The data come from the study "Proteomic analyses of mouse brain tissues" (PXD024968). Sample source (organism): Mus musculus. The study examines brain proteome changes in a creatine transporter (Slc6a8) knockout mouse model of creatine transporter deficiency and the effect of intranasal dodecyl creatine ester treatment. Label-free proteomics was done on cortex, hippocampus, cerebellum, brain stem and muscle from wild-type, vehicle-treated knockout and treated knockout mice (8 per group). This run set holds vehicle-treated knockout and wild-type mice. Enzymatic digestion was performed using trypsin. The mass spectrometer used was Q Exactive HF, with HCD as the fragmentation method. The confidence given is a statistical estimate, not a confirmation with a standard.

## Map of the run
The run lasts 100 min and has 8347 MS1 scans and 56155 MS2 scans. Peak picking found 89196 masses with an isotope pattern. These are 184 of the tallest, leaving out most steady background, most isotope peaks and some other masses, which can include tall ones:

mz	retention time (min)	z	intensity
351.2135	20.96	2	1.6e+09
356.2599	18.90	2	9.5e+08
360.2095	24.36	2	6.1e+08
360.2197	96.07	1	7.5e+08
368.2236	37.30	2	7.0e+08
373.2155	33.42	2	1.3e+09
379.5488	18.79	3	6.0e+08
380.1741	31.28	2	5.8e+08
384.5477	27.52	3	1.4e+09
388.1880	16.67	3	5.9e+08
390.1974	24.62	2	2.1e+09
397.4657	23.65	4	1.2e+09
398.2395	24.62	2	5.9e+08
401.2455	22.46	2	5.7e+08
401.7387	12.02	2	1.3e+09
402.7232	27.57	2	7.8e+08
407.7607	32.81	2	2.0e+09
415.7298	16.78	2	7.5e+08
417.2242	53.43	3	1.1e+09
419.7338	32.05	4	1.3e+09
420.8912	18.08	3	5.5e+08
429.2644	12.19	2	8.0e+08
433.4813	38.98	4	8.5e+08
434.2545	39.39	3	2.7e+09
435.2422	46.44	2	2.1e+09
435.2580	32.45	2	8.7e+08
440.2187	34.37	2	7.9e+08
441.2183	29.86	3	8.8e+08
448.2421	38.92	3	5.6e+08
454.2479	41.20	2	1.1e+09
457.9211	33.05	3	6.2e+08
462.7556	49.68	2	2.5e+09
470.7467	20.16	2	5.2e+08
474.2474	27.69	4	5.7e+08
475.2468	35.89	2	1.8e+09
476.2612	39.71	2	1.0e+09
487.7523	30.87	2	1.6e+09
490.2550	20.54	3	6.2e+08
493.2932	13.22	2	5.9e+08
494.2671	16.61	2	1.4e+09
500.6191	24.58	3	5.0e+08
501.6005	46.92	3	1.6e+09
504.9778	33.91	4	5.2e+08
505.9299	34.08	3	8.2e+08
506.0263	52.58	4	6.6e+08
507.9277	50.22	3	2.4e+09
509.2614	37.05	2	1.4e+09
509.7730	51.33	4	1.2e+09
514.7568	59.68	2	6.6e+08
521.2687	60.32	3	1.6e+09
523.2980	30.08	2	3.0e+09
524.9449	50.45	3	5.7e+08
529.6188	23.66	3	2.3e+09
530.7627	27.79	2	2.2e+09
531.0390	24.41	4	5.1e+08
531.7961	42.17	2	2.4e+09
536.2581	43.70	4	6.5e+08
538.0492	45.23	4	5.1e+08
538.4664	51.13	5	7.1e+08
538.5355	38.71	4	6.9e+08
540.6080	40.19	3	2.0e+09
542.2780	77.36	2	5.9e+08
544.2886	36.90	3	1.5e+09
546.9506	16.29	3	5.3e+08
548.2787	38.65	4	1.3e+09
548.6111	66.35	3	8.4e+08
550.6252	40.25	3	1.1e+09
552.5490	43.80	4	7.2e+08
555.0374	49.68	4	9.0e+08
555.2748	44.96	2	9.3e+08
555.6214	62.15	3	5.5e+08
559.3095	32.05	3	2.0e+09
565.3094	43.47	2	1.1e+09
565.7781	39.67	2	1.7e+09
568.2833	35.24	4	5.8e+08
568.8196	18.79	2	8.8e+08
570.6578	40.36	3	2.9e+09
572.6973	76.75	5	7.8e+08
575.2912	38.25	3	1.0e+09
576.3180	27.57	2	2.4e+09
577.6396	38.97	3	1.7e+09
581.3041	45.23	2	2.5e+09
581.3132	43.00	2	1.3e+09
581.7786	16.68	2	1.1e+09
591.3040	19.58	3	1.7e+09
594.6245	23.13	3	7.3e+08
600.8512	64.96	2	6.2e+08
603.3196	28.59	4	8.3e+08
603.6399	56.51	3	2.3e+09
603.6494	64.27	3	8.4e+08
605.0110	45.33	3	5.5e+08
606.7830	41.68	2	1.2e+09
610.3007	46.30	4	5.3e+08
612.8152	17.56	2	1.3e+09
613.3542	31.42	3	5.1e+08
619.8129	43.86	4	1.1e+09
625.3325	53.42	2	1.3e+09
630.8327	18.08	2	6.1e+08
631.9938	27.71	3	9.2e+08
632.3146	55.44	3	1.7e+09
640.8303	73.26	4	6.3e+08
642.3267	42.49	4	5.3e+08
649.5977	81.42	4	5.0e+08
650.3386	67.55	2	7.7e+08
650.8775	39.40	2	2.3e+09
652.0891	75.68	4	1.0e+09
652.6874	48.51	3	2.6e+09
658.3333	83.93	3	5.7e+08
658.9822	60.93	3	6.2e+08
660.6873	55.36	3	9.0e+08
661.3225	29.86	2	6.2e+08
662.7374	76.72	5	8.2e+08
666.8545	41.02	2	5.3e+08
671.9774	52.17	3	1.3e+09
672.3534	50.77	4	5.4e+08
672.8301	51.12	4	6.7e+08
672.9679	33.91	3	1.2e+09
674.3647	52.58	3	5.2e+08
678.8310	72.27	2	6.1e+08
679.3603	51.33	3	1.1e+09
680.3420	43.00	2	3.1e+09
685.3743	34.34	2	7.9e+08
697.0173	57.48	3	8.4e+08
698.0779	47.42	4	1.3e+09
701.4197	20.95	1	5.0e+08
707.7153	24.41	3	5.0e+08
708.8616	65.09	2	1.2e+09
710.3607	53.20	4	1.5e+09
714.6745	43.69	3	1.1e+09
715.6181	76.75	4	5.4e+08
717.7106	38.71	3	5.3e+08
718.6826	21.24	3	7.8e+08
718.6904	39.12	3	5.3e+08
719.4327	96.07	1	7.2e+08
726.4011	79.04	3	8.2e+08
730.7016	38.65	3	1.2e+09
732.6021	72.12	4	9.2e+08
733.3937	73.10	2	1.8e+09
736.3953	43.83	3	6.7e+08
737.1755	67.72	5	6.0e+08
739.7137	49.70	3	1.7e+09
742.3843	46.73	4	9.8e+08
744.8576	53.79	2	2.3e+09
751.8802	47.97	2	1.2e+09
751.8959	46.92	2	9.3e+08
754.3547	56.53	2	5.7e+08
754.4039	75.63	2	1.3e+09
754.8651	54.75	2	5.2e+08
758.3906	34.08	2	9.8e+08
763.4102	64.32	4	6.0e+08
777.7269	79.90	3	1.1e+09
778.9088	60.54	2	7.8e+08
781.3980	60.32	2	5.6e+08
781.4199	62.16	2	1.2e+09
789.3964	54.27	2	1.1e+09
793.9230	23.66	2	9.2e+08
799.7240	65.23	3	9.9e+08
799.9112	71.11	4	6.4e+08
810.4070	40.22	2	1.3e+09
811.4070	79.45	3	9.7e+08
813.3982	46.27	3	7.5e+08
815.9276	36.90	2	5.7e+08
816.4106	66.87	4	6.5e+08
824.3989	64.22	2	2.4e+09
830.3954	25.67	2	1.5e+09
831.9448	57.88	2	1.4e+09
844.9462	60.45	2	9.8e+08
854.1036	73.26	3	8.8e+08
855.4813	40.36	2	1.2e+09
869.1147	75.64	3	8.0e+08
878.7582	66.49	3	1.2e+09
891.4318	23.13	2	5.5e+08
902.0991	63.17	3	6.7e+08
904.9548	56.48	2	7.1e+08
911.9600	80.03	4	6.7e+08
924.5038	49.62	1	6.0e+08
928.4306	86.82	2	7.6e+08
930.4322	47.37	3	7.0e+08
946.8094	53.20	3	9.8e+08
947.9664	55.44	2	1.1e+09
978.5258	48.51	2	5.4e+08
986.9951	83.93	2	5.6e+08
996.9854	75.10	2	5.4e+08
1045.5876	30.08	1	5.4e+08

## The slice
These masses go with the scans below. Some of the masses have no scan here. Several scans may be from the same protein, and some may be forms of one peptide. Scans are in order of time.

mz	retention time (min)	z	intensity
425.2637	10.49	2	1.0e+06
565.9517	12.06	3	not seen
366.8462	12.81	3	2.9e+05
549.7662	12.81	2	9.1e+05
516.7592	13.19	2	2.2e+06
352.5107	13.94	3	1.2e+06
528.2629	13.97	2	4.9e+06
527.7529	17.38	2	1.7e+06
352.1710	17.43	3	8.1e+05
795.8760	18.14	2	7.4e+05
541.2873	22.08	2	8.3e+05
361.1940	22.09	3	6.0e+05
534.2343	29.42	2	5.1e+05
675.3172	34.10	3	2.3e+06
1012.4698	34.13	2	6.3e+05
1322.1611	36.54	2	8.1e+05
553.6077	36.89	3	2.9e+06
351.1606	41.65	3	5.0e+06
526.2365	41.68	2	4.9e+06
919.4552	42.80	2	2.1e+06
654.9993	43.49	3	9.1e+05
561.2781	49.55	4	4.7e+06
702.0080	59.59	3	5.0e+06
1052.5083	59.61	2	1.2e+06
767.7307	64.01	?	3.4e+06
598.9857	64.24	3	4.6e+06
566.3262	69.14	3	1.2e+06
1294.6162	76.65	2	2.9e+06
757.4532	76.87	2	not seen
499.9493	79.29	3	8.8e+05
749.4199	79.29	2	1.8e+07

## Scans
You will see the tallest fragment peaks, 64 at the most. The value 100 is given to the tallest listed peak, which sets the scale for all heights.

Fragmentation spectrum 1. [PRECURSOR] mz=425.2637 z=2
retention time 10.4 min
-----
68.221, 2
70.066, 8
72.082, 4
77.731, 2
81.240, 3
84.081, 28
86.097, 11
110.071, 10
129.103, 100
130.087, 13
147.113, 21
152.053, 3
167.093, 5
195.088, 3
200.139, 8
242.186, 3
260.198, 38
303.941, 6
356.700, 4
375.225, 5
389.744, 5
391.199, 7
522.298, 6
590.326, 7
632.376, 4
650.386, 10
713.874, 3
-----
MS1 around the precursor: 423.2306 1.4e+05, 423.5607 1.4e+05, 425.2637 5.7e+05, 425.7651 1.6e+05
Peak identities: 84.081 = imm K-NH3; 86.097 = imm L/I; 129.103 = y1-H2O; 130.087 = y1-NH3; 147.113 = y1; 200.139 = b2; 242.186 = y2-H2O; 260.198 = y2; 375.225 = y3; 389.744 = y6²⁺; 391.199 = KFD internal; 522.298 = y4; 590.326 = b5; 632.376 = y5-H2O; 650.386 = y5
Candidate sequences:
  AKKFDIK (0.99)
Protein: Nebulin (Neb, A0A571BF58)

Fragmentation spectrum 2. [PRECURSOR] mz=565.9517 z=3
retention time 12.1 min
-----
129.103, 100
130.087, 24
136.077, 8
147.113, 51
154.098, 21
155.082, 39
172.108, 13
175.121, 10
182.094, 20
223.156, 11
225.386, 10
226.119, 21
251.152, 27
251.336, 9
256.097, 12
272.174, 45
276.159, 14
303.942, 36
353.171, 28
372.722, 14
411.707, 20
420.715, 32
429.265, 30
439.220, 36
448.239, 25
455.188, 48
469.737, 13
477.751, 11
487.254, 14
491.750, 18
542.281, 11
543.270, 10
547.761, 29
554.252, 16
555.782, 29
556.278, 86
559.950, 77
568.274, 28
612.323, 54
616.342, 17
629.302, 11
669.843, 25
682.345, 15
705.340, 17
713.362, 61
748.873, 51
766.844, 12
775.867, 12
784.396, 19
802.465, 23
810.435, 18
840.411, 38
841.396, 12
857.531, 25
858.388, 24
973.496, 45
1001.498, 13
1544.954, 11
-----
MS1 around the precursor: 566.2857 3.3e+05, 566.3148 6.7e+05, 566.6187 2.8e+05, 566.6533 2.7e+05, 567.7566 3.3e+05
Peak identities: 129.103 = y1-H2O; 130.087 = y1-NH3; 136.077 = imm Y; 147.113 = y1; 172.108 = a2; 182.094 = b2-H2O; 223.156 = IH-CO internal; 251.152 = IH internal; 276.159 = y2; 353.171 = b7-H2O²⁺; 439.220 = y3; 455.188 = b5-H2O; 487.254 = y7²⁺; 554.252 = y4; 555.782 = y8²⁺; 559.950 = precursor-H2O³⁺; 568.274 = b6-H2O; 612.323 = y9²⁺; 629.302 = b11²⁺; 669.843 = y10²⁺; 682.345 = y5; 705.340 = b7-H2O; 713.362 = y11²⁺; 748.873 = y12²⁺; 766.844 = b13-NH3²⁺; 775.867 = y13-NH3²⁺; 784.396 = y13²⁺; 810.435 = y6; 973.496 = y7
Candidate sequences:
  QAASDIHYKKDYEK (0.99)
Protein: Nebulin (Neb, A0A571BF58)

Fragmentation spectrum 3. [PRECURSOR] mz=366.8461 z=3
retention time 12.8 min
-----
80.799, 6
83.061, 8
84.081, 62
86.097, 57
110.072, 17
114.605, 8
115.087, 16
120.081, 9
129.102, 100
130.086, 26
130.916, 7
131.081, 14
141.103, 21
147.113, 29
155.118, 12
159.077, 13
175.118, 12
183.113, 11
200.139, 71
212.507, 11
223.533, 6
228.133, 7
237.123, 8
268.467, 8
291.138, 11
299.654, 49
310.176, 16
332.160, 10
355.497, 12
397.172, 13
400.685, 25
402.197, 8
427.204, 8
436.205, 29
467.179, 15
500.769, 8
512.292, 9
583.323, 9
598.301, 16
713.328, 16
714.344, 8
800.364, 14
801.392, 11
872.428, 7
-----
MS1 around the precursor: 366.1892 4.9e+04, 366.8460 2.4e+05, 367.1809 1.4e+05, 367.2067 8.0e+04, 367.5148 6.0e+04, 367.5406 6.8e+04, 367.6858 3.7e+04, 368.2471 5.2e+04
Peak identities: 84.081 = imm K-NH3; 86.097 = imm L/I; 129.102 = y1-H2O; 130.086 = y1-NH3; 131.081 = AS-CO internal; 147.113 = y1; 159.077 = AS internal; 200.139 = a2; 228.133 = b2; 291.138 = y4-NH3²⁺; 299.654 = y4²⁺; 310.176 = y2; 400.685 = y6²⁺; 436.205 = y7²⁺; 598.301 = y4; 713.328 = y5; 800.364 = y6
Candidate sequences:
  NIASDC(+57.02)KYK (0.99)
Protein: Nebulin (Neb, A0A571BF58)

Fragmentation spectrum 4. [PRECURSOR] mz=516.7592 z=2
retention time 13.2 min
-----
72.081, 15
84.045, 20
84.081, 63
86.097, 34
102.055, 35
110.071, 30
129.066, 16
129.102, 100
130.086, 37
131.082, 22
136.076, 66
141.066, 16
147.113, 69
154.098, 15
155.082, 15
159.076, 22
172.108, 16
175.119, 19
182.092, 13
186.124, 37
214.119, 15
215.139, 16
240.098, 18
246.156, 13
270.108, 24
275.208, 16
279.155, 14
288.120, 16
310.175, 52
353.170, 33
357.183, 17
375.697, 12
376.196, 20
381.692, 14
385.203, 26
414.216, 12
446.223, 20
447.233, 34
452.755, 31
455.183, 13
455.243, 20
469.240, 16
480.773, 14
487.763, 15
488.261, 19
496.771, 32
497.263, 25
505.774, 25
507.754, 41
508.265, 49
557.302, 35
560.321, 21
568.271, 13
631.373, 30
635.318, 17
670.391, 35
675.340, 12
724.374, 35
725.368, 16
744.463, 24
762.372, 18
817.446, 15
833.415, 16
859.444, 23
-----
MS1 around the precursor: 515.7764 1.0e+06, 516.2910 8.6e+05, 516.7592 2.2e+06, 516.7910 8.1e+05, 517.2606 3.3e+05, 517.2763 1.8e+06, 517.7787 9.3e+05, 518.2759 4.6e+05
Compared with scan 2, this peptide measures about 663.33 Da lighter. Shared peaks include that scan's y1. Moved by the same mass, divided by the ion's charge: scan 2's y7 to 310.175 (y2 here), y11²⁺ to 381.692 (y6²⁺ here).
Peak identities: 84.045 = imm Q-NH3; 84.081 = imm K-NH3; 86.097 = imm L/I; 110.071 = imm H; 129.102 = y1-H2O; 130.086 = y1-NH3; 136.076 = imm Y; 147.113 = y1; 172.108 = a2; 182.092 = b2-H2O; 310.175 = y2; 353.170 = b7-H2O²⁺; 381.692 = y6²⁺; 447.233 = y3; 455.183 = b5-H2O; 507.754 = precursor-H2O²⁺; 560.321 = y4; 568.271 = b6-H2O; 675.340 = y5; 762.372 = y6; 833.415 = y7
Candidate sequences:
  QAASDIHYK (0.99)
Protein: Nebulin (Neb, A0A571BF58)

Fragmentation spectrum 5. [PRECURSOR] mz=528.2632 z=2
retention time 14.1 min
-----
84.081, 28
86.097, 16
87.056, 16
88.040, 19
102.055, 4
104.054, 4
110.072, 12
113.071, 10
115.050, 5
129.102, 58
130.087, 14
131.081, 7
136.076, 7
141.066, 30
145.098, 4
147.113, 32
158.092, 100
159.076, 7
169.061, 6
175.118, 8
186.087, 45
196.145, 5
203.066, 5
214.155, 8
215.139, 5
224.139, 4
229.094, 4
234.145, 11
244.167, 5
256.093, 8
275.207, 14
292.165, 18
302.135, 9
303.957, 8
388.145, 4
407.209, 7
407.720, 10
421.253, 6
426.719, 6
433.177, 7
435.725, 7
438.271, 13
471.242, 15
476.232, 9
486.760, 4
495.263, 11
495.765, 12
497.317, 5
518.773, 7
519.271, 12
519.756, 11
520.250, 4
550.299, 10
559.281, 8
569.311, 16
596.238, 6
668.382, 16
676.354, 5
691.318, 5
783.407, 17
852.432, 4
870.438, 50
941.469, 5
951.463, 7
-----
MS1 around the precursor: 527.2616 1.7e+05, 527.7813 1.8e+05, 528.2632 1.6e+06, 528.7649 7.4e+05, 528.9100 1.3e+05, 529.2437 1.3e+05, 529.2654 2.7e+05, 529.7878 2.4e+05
Peak identities: 84.081 = imm K-NH3; 87.056 = a1; 88.040 = imm D; 104.054 = imm M; 129.102 = y1-H2O; 130.087 = y1-NH3; 131.081 = AS-CO internal; 136.076 = imm Y; 141.066 = AS-H2O internal; 147.113 = y1; 158.092 = a2; 159.076 = AS internal; 169.061 = b2-NH3; 186.087 = b2; 203.066 = SD internal; 256.093 = b3-NH3; 275.207 = y2; 292.165 = YK internal; 302.135 = SDV internal; 388.145 = b4; 426.719 = y7-H2O²⁺; 433.177 = SDVM internal; 435.725 = y7²⁺; 438.271 = y3; 471.242 = y8²⁺; 569.311 = y4; 668.382 = y5; 783.407 = y6; 852.432 = y7-H2O; 870.438 = y7; 941.469 = y8
Candidate sequences:
  NASDVMYKK (0.99)
Protein: Nebulin (Neb, A0A571BF58)

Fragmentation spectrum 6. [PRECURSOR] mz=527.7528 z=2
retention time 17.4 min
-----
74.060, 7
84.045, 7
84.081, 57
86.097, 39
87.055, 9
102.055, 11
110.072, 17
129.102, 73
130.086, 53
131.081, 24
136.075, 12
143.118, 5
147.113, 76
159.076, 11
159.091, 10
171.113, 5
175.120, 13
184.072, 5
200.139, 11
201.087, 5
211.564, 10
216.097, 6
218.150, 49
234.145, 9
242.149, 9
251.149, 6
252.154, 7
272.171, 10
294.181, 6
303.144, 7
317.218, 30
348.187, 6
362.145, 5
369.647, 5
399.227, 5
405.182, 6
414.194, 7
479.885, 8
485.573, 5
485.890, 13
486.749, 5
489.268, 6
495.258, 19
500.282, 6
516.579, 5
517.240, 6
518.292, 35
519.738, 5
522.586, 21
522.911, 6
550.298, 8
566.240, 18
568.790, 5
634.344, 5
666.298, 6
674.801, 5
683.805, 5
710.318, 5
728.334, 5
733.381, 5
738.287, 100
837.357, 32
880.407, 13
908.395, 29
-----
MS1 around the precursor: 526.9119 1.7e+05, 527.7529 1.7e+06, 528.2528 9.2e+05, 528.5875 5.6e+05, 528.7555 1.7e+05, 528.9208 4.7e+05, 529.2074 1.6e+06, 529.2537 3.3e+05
Peak identities: 84.081 = imm K-NH3; 129.102 = y1-H2O; 130.086 = y1-NH3; 136.075 = imm Y; 143.118 = VA-CO internal; 147.113 = y1; 171.113 = VA internal; 200.139 = y2-H2O; 218.150 = y2; 303.144 = b2-NH3; 317.218 = y3; 369.647 = b6²⁺; 489.268 = y5; 566.240 = b4; 738.287 = b6; 837.357 = b7; 908.395 = b8
Candidate sequences:
  YRMDGDVAK (0.99)
Protein: Nebulin (Neb, A0A571BF58)

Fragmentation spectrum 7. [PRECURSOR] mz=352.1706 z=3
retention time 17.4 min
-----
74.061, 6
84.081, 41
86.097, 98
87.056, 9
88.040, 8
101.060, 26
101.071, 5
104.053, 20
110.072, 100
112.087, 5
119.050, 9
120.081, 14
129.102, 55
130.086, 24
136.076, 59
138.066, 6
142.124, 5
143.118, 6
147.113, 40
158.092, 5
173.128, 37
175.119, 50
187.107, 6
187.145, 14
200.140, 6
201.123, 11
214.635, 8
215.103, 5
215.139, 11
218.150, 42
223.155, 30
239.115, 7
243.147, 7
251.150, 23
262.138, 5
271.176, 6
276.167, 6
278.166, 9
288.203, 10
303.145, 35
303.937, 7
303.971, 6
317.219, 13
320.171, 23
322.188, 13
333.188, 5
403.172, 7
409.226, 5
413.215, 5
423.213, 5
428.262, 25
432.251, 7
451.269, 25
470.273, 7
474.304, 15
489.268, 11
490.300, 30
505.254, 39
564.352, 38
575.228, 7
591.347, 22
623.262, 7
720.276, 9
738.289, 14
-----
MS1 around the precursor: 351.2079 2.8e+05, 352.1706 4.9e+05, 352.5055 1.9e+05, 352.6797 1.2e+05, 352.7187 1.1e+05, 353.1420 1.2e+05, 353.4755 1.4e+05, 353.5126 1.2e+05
The same neutral mass as scan 6, at another charge and at about the same time. The peaks in common include scan 6's b6, y1, y2, y3 and y5.
Peak identities: 74.061 = y1²⁺; 84.081 = imm K-NH3; 88.040 = imm D; 104.053 = imm M; 112.087 = imm R-NH3; 129.102 = y1-H2O; 130.086 = y1-NH3; 136.076 = imm Y; 147.113 = y1; 200.140 = y2-H2O; 201.123 = y2-NH3; 218.150 = y2; 303.145 = b2-NH3; 317.219 = y3; 320.171 = b2; 423.213 = a3; 432.251 = y4; 489.268 = y5; 623.262 = b5; 720.276 = b6-H2O; 738.289 = b6
Candidate sequences:
  YRMDGDVAK (0.99)
Protein: Nebulin (Neb, A0A571BF58)

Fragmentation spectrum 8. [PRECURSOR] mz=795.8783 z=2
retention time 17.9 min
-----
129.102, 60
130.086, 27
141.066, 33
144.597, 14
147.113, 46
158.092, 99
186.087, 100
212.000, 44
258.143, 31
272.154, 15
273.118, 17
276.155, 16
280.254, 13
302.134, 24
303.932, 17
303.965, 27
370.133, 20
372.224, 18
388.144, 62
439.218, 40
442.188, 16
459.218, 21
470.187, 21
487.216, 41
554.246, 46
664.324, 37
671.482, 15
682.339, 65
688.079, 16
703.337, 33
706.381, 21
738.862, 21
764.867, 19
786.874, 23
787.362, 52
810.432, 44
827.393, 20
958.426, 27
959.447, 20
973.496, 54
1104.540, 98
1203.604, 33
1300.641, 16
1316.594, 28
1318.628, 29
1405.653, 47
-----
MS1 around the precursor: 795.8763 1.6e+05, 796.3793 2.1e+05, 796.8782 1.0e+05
Compared with scan 5, this peptide measures about 535.23 Da heavier. Recurring here: scan 5's b2, b4 and y1. Moved by the same mass: that scan's y2 to 810.432 (y6 here), y3 to 973.496 (y7 here), y4 to 1104.540 (y8 here), y5 to 1203.604 (y9 here), y6 to 1318.628 (y10 here).
Peak identities: 129.102 = y1-H2O; 130.086 = y1-NH3; 147.113 = y1; 158.092 = a2; 186.087 = b2; 258.143 = y2-H2O; 273.118 = b3; 276.155 = y2; 302.134 = SDV internal; 370.133 = b4-H2O; 372.224 = KKD internal; 388.144 = b4; 439.218 = y3; 459.218 = a5; 470.187 = b5-NH3; 487.216 = b5; 554.246 = y4; 664.324 = y5-H2O; 682.339 = y5; 703.337 = y11²⁺; 738.862 = y12²⁺; 786.874 = precursor-H2O²⁺; 787.362 = precursor-NH3²⁺; 810.432 = y6; 973.496 = y7; 1104.540 = y8; 1203.604 = y9; 1318.628 = y10; 1405.653 = y11
Candidate sequences:
  NASDVMYKKDYEK (0.99)
Protein: Nebulin (Neb, A0A571BF58)

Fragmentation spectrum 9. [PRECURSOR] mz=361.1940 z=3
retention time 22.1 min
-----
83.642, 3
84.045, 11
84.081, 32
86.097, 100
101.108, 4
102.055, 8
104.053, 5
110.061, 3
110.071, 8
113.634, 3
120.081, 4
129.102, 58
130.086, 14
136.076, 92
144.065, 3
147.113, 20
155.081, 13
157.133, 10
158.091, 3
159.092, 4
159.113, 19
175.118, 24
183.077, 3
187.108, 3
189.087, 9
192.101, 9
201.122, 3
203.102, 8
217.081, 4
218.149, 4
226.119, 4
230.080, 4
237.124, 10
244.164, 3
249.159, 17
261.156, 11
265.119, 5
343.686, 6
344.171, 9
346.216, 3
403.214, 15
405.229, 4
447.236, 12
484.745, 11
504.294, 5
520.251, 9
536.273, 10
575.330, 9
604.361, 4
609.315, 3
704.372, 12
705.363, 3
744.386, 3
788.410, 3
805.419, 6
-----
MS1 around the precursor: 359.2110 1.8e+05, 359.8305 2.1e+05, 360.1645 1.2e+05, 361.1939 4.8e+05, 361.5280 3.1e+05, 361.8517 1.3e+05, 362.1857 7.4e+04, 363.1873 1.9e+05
Peak identities: 84.045 = imm E-H2O; 84.081 = imm K-NH3; 86.097 = imm L/I; 101.108 = imm K; 102.055 = imm E; 129.102 = y1-H2O; 130.086 = y1-NH3; 136.076 = imm Y; 147.113 = y1; 159.092 = imm W; 237.124 = YT-CO internal; 249.159 = a2; 261.156 = y2; 265.119 = YT internal; 343.686 = y5-H2O²⁺; 403.214 = y6²⁺; 447.236 = y3; 484.745 = y7²⁺; 575.330 = y4; 704.372 = y5; 805.419 = y6
Candidate sequences:
  LYTEKWNK (0.99)
Protein: Nebulin (Neb, A0A571BF58)

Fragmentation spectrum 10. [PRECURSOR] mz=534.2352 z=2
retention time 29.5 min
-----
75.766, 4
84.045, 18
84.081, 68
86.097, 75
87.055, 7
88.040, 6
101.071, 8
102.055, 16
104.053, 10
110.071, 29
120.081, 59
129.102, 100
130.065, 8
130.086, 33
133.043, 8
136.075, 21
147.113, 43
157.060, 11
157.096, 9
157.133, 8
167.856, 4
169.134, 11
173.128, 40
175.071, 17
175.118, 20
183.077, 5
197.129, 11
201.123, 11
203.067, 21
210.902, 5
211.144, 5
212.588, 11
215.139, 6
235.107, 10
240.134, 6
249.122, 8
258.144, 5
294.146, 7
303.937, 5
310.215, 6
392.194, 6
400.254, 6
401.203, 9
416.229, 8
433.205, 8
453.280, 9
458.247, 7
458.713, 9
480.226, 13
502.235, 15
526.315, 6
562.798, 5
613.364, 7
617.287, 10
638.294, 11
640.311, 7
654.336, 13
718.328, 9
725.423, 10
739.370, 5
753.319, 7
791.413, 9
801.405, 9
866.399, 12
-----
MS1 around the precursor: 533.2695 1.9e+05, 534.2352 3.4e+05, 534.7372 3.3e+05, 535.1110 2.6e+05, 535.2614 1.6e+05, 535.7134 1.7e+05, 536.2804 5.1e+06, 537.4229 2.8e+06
Peak identities: 84.081 = imm K-NH3; 88.040 = imm D; 104.053 = imm M; 110.071 = imm H; 120.081 = imm F; 129.102 = y1-H2O; 130.086 = y1-NH3; 147.113 = y1; 175.071 = a2; 203.067 = b2; 294.146 = y2; 401.203 = y6-CH4SO²⁺; 416.229 = y3-CH4SO; 433.205 = y6²⁺; 480.226 = y3; 502.235 = precursor-CH4SO²⁺; 617.287 = y4; 654.336 = y5-CH4SO; 718.328 = y5; 801.405 = y6-CH4SO
Candidate sequences:
  SDFTHWM(+15.99)K (0.99)
Protein: Nebulin (Neb, A0A571BF58)

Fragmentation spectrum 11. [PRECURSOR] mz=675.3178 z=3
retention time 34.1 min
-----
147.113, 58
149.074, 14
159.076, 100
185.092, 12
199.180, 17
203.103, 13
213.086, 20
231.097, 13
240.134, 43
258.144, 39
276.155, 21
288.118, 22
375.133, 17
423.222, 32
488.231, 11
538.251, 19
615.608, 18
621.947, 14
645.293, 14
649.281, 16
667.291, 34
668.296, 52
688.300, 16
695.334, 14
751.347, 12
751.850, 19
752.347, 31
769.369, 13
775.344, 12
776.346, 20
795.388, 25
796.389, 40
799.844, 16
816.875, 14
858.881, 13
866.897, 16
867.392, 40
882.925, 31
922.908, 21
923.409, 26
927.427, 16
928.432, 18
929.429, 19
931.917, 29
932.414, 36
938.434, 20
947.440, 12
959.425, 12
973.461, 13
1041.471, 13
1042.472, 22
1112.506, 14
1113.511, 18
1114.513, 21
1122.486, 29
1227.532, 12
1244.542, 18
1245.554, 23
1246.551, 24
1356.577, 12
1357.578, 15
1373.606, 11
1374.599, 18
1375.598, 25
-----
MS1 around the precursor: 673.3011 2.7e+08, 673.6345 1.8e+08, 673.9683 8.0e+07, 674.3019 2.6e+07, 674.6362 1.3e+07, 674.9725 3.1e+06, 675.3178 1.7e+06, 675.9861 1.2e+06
Peak identities: 147.113 = y1; 258.144 = y2-H2O; 276.155 = y2; 375.133 = b3; 695.334 = y11²⁺; 882.925 = y14²⁺; 938.434 = y15-NH3²⁺; 973.461 = y7
Candidate sequences:
  MQDLFSSNKYKENYEK (0.90)
Protein: Nebulin (Neb, A0A571BF58)

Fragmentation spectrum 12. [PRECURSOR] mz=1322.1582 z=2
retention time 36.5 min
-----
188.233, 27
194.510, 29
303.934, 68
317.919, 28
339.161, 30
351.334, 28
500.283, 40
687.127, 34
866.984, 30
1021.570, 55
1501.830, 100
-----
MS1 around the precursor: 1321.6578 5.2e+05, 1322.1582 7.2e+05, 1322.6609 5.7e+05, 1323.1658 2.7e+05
Peak identities: 500.283 = y4; 1021.570 = y9; 1501.830 = y14
Candidate sequences:
  TSDYGQSETATPALAQPQPAKPVER via the M+1 peak (0.60)
Protein: Nebulin (Neb, A0A571BF58), if the peptide is right

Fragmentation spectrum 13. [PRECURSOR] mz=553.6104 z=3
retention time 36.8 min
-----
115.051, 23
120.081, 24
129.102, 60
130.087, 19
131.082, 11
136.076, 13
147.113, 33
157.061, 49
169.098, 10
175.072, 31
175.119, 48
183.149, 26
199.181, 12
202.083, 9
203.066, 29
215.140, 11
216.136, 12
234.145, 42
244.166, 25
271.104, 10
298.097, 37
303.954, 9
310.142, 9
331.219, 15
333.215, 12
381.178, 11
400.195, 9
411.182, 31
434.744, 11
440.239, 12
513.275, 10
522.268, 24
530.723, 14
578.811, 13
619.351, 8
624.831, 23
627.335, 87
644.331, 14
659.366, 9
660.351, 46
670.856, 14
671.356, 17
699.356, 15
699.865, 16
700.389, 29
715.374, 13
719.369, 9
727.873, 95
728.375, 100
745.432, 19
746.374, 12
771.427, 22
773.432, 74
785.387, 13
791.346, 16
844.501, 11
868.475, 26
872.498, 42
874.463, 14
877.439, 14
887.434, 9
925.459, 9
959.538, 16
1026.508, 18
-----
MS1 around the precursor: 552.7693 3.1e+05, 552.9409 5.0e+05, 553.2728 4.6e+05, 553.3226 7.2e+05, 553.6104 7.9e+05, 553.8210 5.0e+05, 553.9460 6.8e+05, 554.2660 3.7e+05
Peak identities: 120.081 = imm F; 175.119 = y1; 298.097 = b2; 411.182 = b3; 434.744 = y7²⁺; 440.239 = y3; 624.831 = y11²⁺; 700.389 = y5; 771.427 = y6; 791.346 = b7; 868.475 = y7
Candidate sequences:
  C(+57.02)HIPPDAPAFIQHR (0.99)
Protein: Nebulin (Neb, A0A571BF58)
Probably co-isolated: RQDLFIVSK/2 at m/z 553.32, with 147.113 = y1; 234.145 = y2; 333.215 = y3; 400.195 = b3; 513.275 = b4; 660.351 = b5; 773.432 = b6; 872.498 = b7; 959.538 = b8

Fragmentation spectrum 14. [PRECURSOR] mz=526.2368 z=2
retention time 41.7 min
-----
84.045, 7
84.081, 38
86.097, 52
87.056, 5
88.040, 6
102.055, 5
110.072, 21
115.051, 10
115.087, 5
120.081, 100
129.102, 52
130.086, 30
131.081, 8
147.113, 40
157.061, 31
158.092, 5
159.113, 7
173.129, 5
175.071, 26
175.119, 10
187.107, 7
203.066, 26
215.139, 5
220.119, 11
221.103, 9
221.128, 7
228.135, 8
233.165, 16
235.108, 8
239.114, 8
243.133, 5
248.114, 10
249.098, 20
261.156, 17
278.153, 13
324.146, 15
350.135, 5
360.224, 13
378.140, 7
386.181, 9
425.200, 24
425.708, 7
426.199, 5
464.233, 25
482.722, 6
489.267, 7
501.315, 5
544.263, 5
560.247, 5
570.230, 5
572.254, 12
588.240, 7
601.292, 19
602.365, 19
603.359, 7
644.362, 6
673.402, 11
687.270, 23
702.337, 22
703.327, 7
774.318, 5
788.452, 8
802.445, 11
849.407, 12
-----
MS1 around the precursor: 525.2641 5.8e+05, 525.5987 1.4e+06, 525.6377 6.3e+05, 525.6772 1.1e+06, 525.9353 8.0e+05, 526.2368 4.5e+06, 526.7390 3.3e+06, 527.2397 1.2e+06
Against scan 10, this peptide measures about 16.00 Da lighter. Recurring here: that scan's b2 and y1. Moved by the same mass: scan 10's y2 to 278.153, y3 to 464.233, y4 to 601.292, y5 to 702.337.
Peak identities: 84.081 = imm K-NH3; 88.040 = imm D; 110.072 = imm H; 120.081 = imm F; 129.102 = y1-H2O; 130.086 = y1-NH3; 147.113 = y1; 175.071 = a2; 203.066 = b2; 221.103 = TH-H2O internal; 239.114 = TH internal; 278.153 = y2; 324.146 = HW internal; 350.135 = b3; 386.181 = FTH internal; 464.233 = y3; 482.722 = y7²⁺; 560.247 = a5; 570.230 = b5-H2O; 588.240 = b5; 601.292 = y4; 702.337 = y5; 774.318 = b6; 849.407 = y6
Candidate sequences:
  SDFTHWMK (0.99)
Protein: Nebulin (Neb, A0A571BF58)

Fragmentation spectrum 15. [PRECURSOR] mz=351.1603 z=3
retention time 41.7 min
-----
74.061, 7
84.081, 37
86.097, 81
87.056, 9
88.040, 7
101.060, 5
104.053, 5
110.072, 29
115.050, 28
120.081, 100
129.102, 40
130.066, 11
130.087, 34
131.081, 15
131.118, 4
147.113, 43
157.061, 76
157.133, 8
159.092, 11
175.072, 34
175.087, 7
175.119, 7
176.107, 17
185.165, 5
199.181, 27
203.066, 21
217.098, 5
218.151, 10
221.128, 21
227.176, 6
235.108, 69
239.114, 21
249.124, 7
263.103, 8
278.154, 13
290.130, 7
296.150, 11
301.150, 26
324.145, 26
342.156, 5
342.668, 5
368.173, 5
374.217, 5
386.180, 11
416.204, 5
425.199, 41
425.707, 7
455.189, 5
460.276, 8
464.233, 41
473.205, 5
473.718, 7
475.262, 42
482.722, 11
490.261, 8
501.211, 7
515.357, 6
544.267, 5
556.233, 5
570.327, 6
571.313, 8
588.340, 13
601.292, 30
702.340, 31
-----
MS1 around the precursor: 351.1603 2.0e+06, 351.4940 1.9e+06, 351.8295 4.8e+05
Same neutral mass as scan 14, in a different charge state and at about the same time. The peaks in common include that scan's b2, y1, y2, y3, y4, y5 and y7²⁺.
Peak identities: 74.061 = y1²⁺; 84.081 = imm K-NH3; 88.040 = imm D; 104.053 = imm M; 110.072 = imm H; 120.081 = imm F; 129.102 = y1-H2O; 130.087 = y1-NH3; 147.113 = y1; 159.092 = imm W; 175.072 = a2; 203.066 = b2; 221.128 = FT-CO internal; 235.108 = DF-CO internal; 239.114 = TH internal; 249.124 = FT internal; 263.103 = DF internal; 278.154 = y2; 296.150 = HW-CO internal; 301.150 = y4²⁺; 324.145 = HW internal; 342.668 = y5-H2O²⁺; 368.173 = FTH-H2O internal; 386.180 = FTH internal; 416.204 = y6-H2O²⁺; 455.189 = HWM internal; 464.233 = y3; 473.718 = y7-H2O²⁺; 482.722 = y7²⁺; 501.211 = DFTH internal; 556.233 = THWM internal; 601.292 = y4; 702.340 = y5
Candidate sequences:
  SDFTHWMK (0.99)
Protein: Nebulin (Neb, A0A571BF58)

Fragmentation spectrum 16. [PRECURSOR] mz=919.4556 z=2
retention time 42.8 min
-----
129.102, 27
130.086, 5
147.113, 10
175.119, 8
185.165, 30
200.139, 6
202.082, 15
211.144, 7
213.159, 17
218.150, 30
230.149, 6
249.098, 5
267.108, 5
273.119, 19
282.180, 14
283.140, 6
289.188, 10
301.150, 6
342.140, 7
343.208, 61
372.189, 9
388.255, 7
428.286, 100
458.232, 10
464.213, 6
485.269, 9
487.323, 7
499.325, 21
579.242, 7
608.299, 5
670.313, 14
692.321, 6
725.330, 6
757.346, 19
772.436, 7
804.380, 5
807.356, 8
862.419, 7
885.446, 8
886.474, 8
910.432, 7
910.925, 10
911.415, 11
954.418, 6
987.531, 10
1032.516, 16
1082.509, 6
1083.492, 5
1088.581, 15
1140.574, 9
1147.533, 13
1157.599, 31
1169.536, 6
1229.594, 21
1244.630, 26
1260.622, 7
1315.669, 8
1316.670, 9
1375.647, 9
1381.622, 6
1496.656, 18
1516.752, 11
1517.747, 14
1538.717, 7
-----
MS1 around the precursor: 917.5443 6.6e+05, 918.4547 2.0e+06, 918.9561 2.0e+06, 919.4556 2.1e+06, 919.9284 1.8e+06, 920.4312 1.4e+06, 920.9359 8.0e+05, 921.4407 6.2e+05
Peak identities: 129.102 = y1-H2O; 130.086 = y1-NH3; 147.113 = y1; 200.139 = y2-H2O; 218.150 = y2; 230.149 = b2; 289.188 = y3; 388.255 = y4; 487.323 = y5; 608.299 = b5; 725.330 = b12²⁺; 804.380 = y14²⁺; 910.432 = precursor-NH3²⁺; 910.925 = precursor-NH3²⁺ 13C; 1229.594 = y11
Candidate sequences:
  TKYNTPHDMFDVVAAK via the M+1 peak (0.90)
Protein: Nebulin (Neb, A0A571BF58)

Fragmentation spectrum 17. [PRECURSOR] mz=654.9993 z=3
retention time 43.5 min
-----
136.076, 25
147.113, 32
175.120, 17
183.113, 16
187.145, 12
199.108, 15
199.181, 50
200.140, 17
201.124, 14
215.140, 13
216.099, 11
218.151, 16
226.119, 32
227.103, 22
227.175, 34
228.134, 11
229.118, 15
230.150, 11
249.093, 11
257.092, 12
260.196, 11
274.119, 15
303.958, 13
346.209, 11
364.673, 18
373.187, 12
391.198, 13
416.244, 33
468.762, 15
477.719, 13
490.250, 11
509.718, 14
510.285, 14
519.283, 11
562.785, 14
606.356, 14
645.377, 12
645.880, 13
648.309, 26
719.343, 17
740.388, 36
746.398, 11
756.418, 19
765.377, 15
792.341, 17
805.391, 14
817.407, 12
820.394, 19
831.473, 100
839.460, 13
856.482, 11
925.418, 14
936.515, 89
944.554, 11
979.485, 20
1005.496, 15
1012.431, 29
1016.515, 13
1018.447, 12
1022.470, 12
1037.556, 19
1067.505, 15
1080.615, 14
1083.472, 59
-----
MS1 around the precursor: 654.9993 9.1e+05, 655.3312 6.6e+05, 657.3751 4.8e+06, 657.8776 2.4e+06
Peak identities: 136.076 = imm Y; 147.113 = y1; 200.140 = y2-H2O; 201.124 = y2-NH3; 218.151 = y2; 230.150 = y4²⁺; 346.209 = y3; 373.187 = PQF internal; 416.244 = y7²⁺; 509.718 = b8²⁺; 606.356 = y5; 792.341 = b6; 831.473 = y7; 944.554 = y8; 1018.447 = b8
Candidate sequences:
  HKYTM(+15.99)DPELPQFIQAK via the M+1 peak (0.99)
Protein: Nebulin (Neb, A0A571BF58)

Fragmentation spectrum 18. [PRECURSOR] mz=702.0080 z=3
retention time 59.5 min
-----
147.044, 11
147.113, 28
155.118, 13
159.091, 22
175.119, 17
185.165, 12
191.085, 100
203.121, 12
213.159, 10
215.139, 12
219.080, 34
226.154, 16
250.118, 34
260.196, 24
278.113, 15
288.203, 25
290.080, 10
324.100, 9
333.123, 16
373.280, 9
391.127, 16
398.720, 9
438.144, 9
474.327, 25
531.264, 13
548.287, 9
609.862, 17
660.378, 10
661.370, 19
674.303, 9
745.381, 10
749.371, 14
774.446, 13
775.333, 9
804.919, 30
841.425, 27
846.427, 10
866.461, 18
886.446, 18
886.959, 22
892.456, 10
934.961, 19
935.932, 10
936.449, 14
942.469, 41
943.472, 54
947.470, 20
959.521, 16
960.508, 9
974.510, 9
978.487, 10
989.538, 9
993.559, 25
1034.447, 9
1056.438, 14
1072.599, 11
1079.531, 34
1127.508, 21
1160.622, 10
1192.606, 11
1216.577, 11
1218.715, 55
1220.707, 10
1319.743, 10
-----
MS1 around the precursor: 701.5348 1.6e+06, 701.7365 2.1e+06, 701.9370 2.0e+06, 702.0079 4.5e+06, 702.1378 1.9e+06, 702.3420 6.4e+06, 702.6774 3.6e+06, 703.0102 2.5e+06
Peak identities: 147.113 = y1; 191.085 = a2; 215.139 = TL internal; 219.080 = b2; 226.154 = PK internal; 250.118 = NY-CO internal; 260.196 = y2; 278.113 = NY internal; 290.080 = C(+57.02)E internal; 324.100 = YC(+57.02) internal; 333.123 = b3; 373.280 = y3; 391.127 = C(+57.02)ET internal; 438.144 = NYC(+57.02) internal; 474.327 = y4; 609.862 = y10²⁺; 660.378 = y11²⁺; 745.381 = PKYQLD internal; 804.919 = y13²⁺; 886.446 = y14²⁺; 934.961 = y15-NH3²⁺; 943.472 = y15²⁺; 993.559 = y8; 1218.715 = y10; 1319.743 = y11
Candidate sequences:
  SMNYC(+57.02)ETPKYQLDTLLK (0.99)
Protein: Nebulin (Neb, A0A571BF58)

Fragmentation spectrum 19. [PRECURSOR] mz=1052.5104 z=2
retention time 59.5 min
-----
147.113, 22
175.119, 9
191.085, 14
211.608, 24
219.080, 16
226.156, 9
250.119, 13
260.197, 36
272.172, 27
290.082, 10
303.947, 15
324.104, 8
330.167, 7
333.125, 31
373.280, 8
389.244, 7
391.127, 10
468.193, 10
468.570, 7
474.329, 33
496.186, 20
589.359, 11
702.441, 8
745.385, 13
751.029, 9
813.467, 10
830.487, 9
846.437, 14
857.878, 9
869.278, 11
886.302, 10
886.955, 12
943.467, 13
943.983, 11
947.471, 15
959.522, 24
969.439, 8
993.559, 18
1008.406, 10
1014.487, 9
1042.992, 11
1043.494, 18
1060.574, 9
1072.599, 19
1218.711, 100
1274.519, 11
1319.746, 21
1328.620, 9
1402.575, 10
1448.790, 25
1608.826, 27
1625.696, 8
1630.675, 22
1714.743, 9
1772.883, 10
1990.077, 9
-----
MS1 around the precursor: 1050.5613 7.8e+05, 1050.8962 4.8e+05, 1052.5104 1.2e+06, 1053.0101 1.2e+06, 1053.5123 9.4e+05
Same neutral mass as scan 18, at another charge and at about the same time. Shared peaks include scan 18's y1, y2, y3, y4, y8, y10, y11 and y15²⁺.
Peak identities: 147.113 = y1; 191.085 = a2; 219.080 = b2; 226.156 = PK internal; 260.197 = y2; 290.082 = C(+57.02)E internal; 330.167 = LDT internal; 333.125 = b3; 373.280 = y3; 391.127 = C(+57.02)ET internal; 468.193 = a4; 474.329 = y4; 496.186 = b4; 589.359 = y5; 702.441 = y6; 745.385 = PKYQLD internal; 813.467 = y7-NH3; 830.487 = y7; 869.278 = b7-NH3; 886.302 = b7; 943.467 = y15²⁺; 993.559 = y8; 1043.494 = precursor-H2O²⁺; 1218.711 = y10; 1274.519 = b10; 1319.746 = y11; 1402.575 = b11; 1448.790 = y12; 1608.826 = y13; 1630.675 = b13
Candidate sequences:
  SMNYC(+57.02)ETPKYQLDTLLK (0.99)
Protein: Nebulin (Neb, A0A571BF58)

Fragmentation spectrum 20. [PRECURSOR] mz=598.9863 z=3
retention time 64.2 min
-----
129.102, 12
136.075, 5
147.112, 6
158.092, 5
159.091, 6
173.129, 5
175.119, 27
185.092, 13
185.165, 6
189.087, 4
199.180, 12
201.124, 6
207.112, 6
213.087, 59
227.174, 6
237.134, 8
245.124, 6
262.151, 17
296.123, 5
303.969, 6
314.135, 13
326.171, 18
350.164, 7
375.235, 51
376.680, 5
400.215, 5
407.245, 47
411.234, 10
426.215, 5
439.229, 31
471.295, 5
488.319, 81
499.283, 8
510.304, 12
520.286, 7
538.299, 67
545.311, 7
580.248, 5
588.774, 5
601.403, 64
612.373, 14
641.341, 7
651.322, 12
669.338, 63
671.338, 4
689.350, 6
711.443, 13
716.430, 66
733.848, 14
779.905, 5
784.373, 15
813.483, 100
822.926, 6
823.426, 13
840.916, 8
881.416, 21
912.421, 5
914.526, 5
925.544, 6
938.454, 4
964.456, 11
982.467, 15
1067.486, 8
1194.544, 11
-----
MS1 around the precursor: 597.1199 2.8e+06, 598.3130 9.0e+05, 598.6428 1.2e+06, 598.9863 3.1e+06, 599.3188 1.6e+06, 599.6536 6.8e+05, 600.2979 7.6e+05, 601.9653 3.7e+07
Peak identities: 158.092 = y1-NH3; 173.129 = SI-CO internal; 175.119 = y1; 185.092 = PD-CO internal; 189.087 = b2; 199.180 = IL-CO internal; 201.124 = SI internal; 213.087 = PD internal; 227.174 = IL internal; 237.134 = HV internal; 245.124 = y2-NH3; 262.151 = y2; 296.123 = PDT-H2O internal; 314.135 = PDT internal; 326.171 = b6-H2O²⁺; 375.235 = y3; 407.245 = y7²⁺; 411.234 = a4; 439.229 = b4; 471.295 = y4-NH3; 488.319 = y4; 510.304 = a5; 520.286 = b5-H2O; 538.299 = b5; 588.774 = b11-H2O²⁺; 601.403 = y5; 641.341 = a6; 651.322 = b6-H2O; 669.338 = b6; 716.430 = y6; 813.483 = y7; 881.416 = b8; 914.526 = y8; 964.456 = b9-H2O; 982.467 = b9; 1194.544 = b11
Candidate sequences:
  TSIHVMPDTPDILLSR (0.99)
Protein: Nebulin (Neb, A0A571BF58)

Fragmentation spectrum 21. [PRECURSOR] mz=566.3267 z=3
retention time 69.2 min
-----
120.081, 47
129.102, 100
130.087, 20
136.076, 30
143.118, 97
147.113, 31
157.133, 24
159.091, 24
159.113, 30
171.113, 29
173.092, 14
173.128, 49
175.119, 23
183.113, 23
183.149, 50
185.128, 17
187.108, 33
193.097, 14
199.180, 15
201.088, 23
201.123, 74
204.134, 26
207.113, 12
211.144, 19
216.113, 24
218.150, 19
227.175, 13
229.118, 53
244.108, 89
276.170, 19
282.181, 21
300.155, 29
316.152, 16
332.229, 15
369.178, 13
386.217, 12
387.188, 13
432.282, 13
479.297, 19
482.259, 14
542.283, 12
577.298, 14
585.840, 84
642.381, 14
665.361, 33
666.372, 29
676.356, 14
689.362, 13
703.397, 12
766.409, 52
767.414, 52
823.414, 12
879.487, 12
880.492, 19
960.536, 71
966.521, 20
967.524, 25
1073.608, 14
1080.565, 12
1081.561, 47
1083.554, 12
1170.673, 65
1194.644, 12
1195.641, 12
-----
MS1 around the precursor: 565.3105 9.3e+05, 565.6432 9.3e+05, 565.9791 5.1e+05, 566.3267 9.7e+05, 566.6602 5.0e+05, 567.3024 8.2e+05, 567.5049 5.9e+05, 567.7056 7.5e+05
Peak identities: 129.102 = y1-H2O; 130.087 = y1-NH3; 143.118 = a2; 147.113 = y1; 159.091 = imm W; 171.113 = b2; 201.123 = y2-NH3; 218.150 = y2; 387.188 = GSLE internal; 585.840 = y11²⁺; 642.381 = y12²⁺; 703.397 = y6; 767.414 = b15-NH3²⁺; 960.536 = y9; 1170.673 = y11
Candidate sequences:
  GIGWIPIGSLEVEKAK (0.99)
Protein: Nebulin (Neb, A0A571BF58)
Probably co-isolated: LSVEALNSLTGEFKGK/3 at m/z 564.98, with 204.134 = y2; 332.229 = y3; 479.297 = y4; 665.361 = y6; 766.409 = y7; 879.487 = y8; 966.521 = y9; 1080.565 = y10

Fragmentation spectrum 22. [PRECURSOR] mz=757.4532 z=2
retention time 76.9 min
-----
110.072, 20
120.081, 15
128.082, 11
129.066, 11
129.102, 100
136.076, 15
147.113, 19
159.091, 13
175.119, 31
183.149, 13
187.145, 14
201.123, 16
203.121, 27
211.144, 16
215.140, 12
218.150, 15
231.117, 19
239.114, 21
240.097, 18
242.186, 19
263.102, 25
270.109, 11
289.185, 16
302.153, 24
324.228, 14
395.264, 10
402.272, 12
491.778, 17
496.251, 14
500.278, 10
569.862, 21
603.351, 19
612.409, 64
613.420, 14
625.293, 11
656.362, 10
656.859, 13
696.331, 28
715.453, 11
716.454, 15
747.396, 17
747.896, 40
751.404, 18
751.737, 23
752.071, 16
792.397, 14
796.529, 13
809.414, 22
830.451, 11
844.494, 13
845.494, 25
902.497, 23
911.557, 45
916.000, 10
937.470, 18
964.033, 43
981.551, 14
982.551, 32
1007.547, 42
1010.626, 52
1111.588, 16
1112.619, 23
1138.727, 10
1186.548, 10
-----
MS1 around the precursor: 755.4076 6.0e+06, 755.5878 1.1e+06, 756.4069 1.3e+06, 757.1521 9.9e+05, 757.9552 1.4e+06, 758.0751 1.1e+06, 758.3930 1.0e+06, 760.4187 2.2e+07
Peak identities: 120.081 = imm F; 129.102 = y1-H2O; 147.113 = y1; 201.123 = y2-NH3; 218.150 = y2; 263.102 = b2; 289.185 = y3; 324.228 = IPL internal; 395.264 = AIPL internal; 402.272 = y4; 500.278 = b9²⁺; 569.862 = y11²⁺; 603.351 = b5; 612.409 = y6; 796.529 = y8; 902.497 = b8; 911.557 = y9; 981.551 = b9-H2O; 1010.626 = y10; 1112.619 = b10; 1138.727 = y11
Candidate sequences:
  FDIKVDAIPLLAAK (0.99)
Protein: Nebulin (Neb, A0A571BF58)

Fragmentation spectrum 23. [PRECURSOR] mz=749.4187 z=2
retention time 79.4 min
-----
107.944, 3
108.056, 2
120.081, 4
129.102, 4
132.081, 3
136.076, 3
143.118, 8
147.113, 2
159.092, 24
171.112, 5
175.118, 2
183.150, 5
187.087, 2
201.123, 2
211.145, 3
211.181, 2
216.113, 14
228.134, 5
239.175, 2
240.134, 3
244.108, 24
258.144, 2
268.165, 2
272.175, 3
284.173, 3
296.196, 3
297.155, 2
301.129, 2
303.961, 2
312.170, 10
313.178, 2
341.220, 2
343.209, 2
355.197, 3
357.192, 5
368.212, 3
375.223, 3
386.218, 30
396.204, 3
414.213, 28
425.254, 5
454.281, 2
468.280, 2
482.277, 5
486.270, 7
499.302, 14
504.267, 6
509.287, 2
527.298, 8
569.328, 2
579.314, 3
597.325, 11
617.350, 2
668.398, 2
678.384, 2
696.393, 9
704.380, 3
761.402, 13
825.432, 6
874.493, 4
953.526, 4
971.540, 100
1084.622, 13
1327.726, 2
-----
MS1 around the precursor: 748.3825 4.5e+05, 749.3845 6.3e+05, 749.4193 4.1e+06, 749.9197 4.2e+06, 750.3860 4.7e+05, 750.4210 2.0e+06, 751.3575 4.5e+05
Against scan 21, this peptide measures about 199.14 Da lighter. Shared peaks include that scan's b2 and y1. Shifted by that mass, divided by the ion's charge: that scan's y6 to 504.267 (y4 here), y9 to 761.402 (y7 here), y11 to 971.540 (y9 here), y11²⁺ to 486.270 (y9²⁺ here).
Peak identities: 129.102 = y1-H2O; 143.118 = a2; 147.113 = y1; 159.092 = imm W; 171.112 = b2; 183.150 = IP-CO internal; 201.123 = SL internal; 211.145 = IP internal; 216.113 = GW-CO internal; 228.134 = b3; 244.108 = GW internal; 258.144 = y2-H2O; 268.165 = PIG internal; 355.197 = PIGS internal; 357.192 = IGW internal; 375.223 = y3; 386.218 = a4; 396.204 = b4-H2O; 414.213 = b4; 468.280 = PIGSL internal; 486.270 = y9²⁺; 499.302 = a5; 504.267 = y4; 509.287 = b5-H2O; 527.298 = b5; 597.325 = PIGSLE internal; 617.350 = y5; 704.380 = y6; 761.402 = y7; 874.493 = y8; 953.526 = y9-H2O; 971.540 = y9; 1084.622 = y10; 1327.726 = y12
Candidate sequences:
  GIGWIPIGSLEVEK (0.99)
Protein: Nebulin (Neb, A0A571BF58)

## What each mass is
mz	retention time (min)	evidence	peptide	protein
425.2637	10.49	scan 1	AKKFDIK	Neb
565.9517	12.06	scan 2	QAASDIHYKKDYEK	Neb
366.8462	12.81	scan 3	NIASDC(+57.02)KYK	Neb
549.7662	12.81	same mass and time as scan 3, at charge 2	NIASDC(+57.02)KYK	Neb
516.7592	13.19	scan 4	QAASDIHYK	Neb
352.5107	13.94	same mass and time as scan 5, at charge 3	NASDVMYKK	Neb
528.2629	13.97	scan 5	NASDVMYKK	Neb
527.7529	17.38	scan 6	YRMDGDVAK	Neb
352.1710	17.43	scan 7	YRMDGDVAK	Neb
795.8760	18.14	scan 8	NASDVMYKKDYEK	Neb
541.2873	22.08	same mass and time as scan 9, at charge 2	LYTEKWNK	Neb
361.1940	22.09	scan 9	LYTEKWNK	Neb
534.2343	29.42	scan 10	SDFTHWM(+15.99)K	Neb
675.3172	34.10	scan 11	MQDLFSSNKYKENYEK	Neb
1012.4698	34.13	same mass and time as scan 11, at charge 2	MQDLFSSNKYKENYEK	Neb
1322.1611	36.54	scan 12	TSDYGQSETATPALAQPQPAKPVER via the M+1 peak (uncertain)	Neb, if the peptide is right
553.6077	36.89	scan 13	C(+57.02)HIPPDAPAFIQHR	Neb
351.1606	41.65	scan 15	SDFTHWMK	Neb
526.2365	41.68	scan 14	SDFTHWMK	Neb
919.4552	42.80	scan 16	TKYNTPHDMFDVVAAK via the M+1 peak	Neb
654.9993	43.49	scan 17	HKYTM(+15.99)DPELPQFIQAK via the M+1 peak	Neb
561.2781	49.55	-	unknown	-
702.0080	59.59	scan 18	SMNYC(+57.02)ETPKYQLDTLLK	Neb
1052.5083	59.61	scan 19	SMNYC(+57.02)ETPKYQLDTLLK	Neb
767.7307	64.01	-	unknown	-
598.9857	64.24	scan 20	TSIHVMPDTPDILLSR	Neb
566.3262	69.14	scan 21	GIGWIPIGSLEVEKAK	Neb
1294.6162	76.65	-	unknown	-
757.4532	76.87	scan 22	FDIKVDAIPLLAAK	Neb
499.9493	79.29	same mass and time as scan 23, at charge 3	GIGWIPIGSLEVEK	Neb
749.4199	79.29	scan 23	GIGWIPIGSLEVEK	Neb

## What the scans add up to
- Scans 1, 2, 3, 4, 5, 6, 7, 8, 9, 10, 11, 13, 14, 15, 16, 17, 18, 19, 20, 21, 22 and 23: 18 peptides of Nebulin (Neb, A0A571BF58). These scans cover residues 87-102, 132-140, 532-545, 565-581, 586-598, 641-657, 1076-1089, 1130-1145, 1441-1456, 1509-1524, 1564-1572, 1677-1684, 1743-1750 and 1753-1768 of its 7523 residues. Scan 12 may belong here too.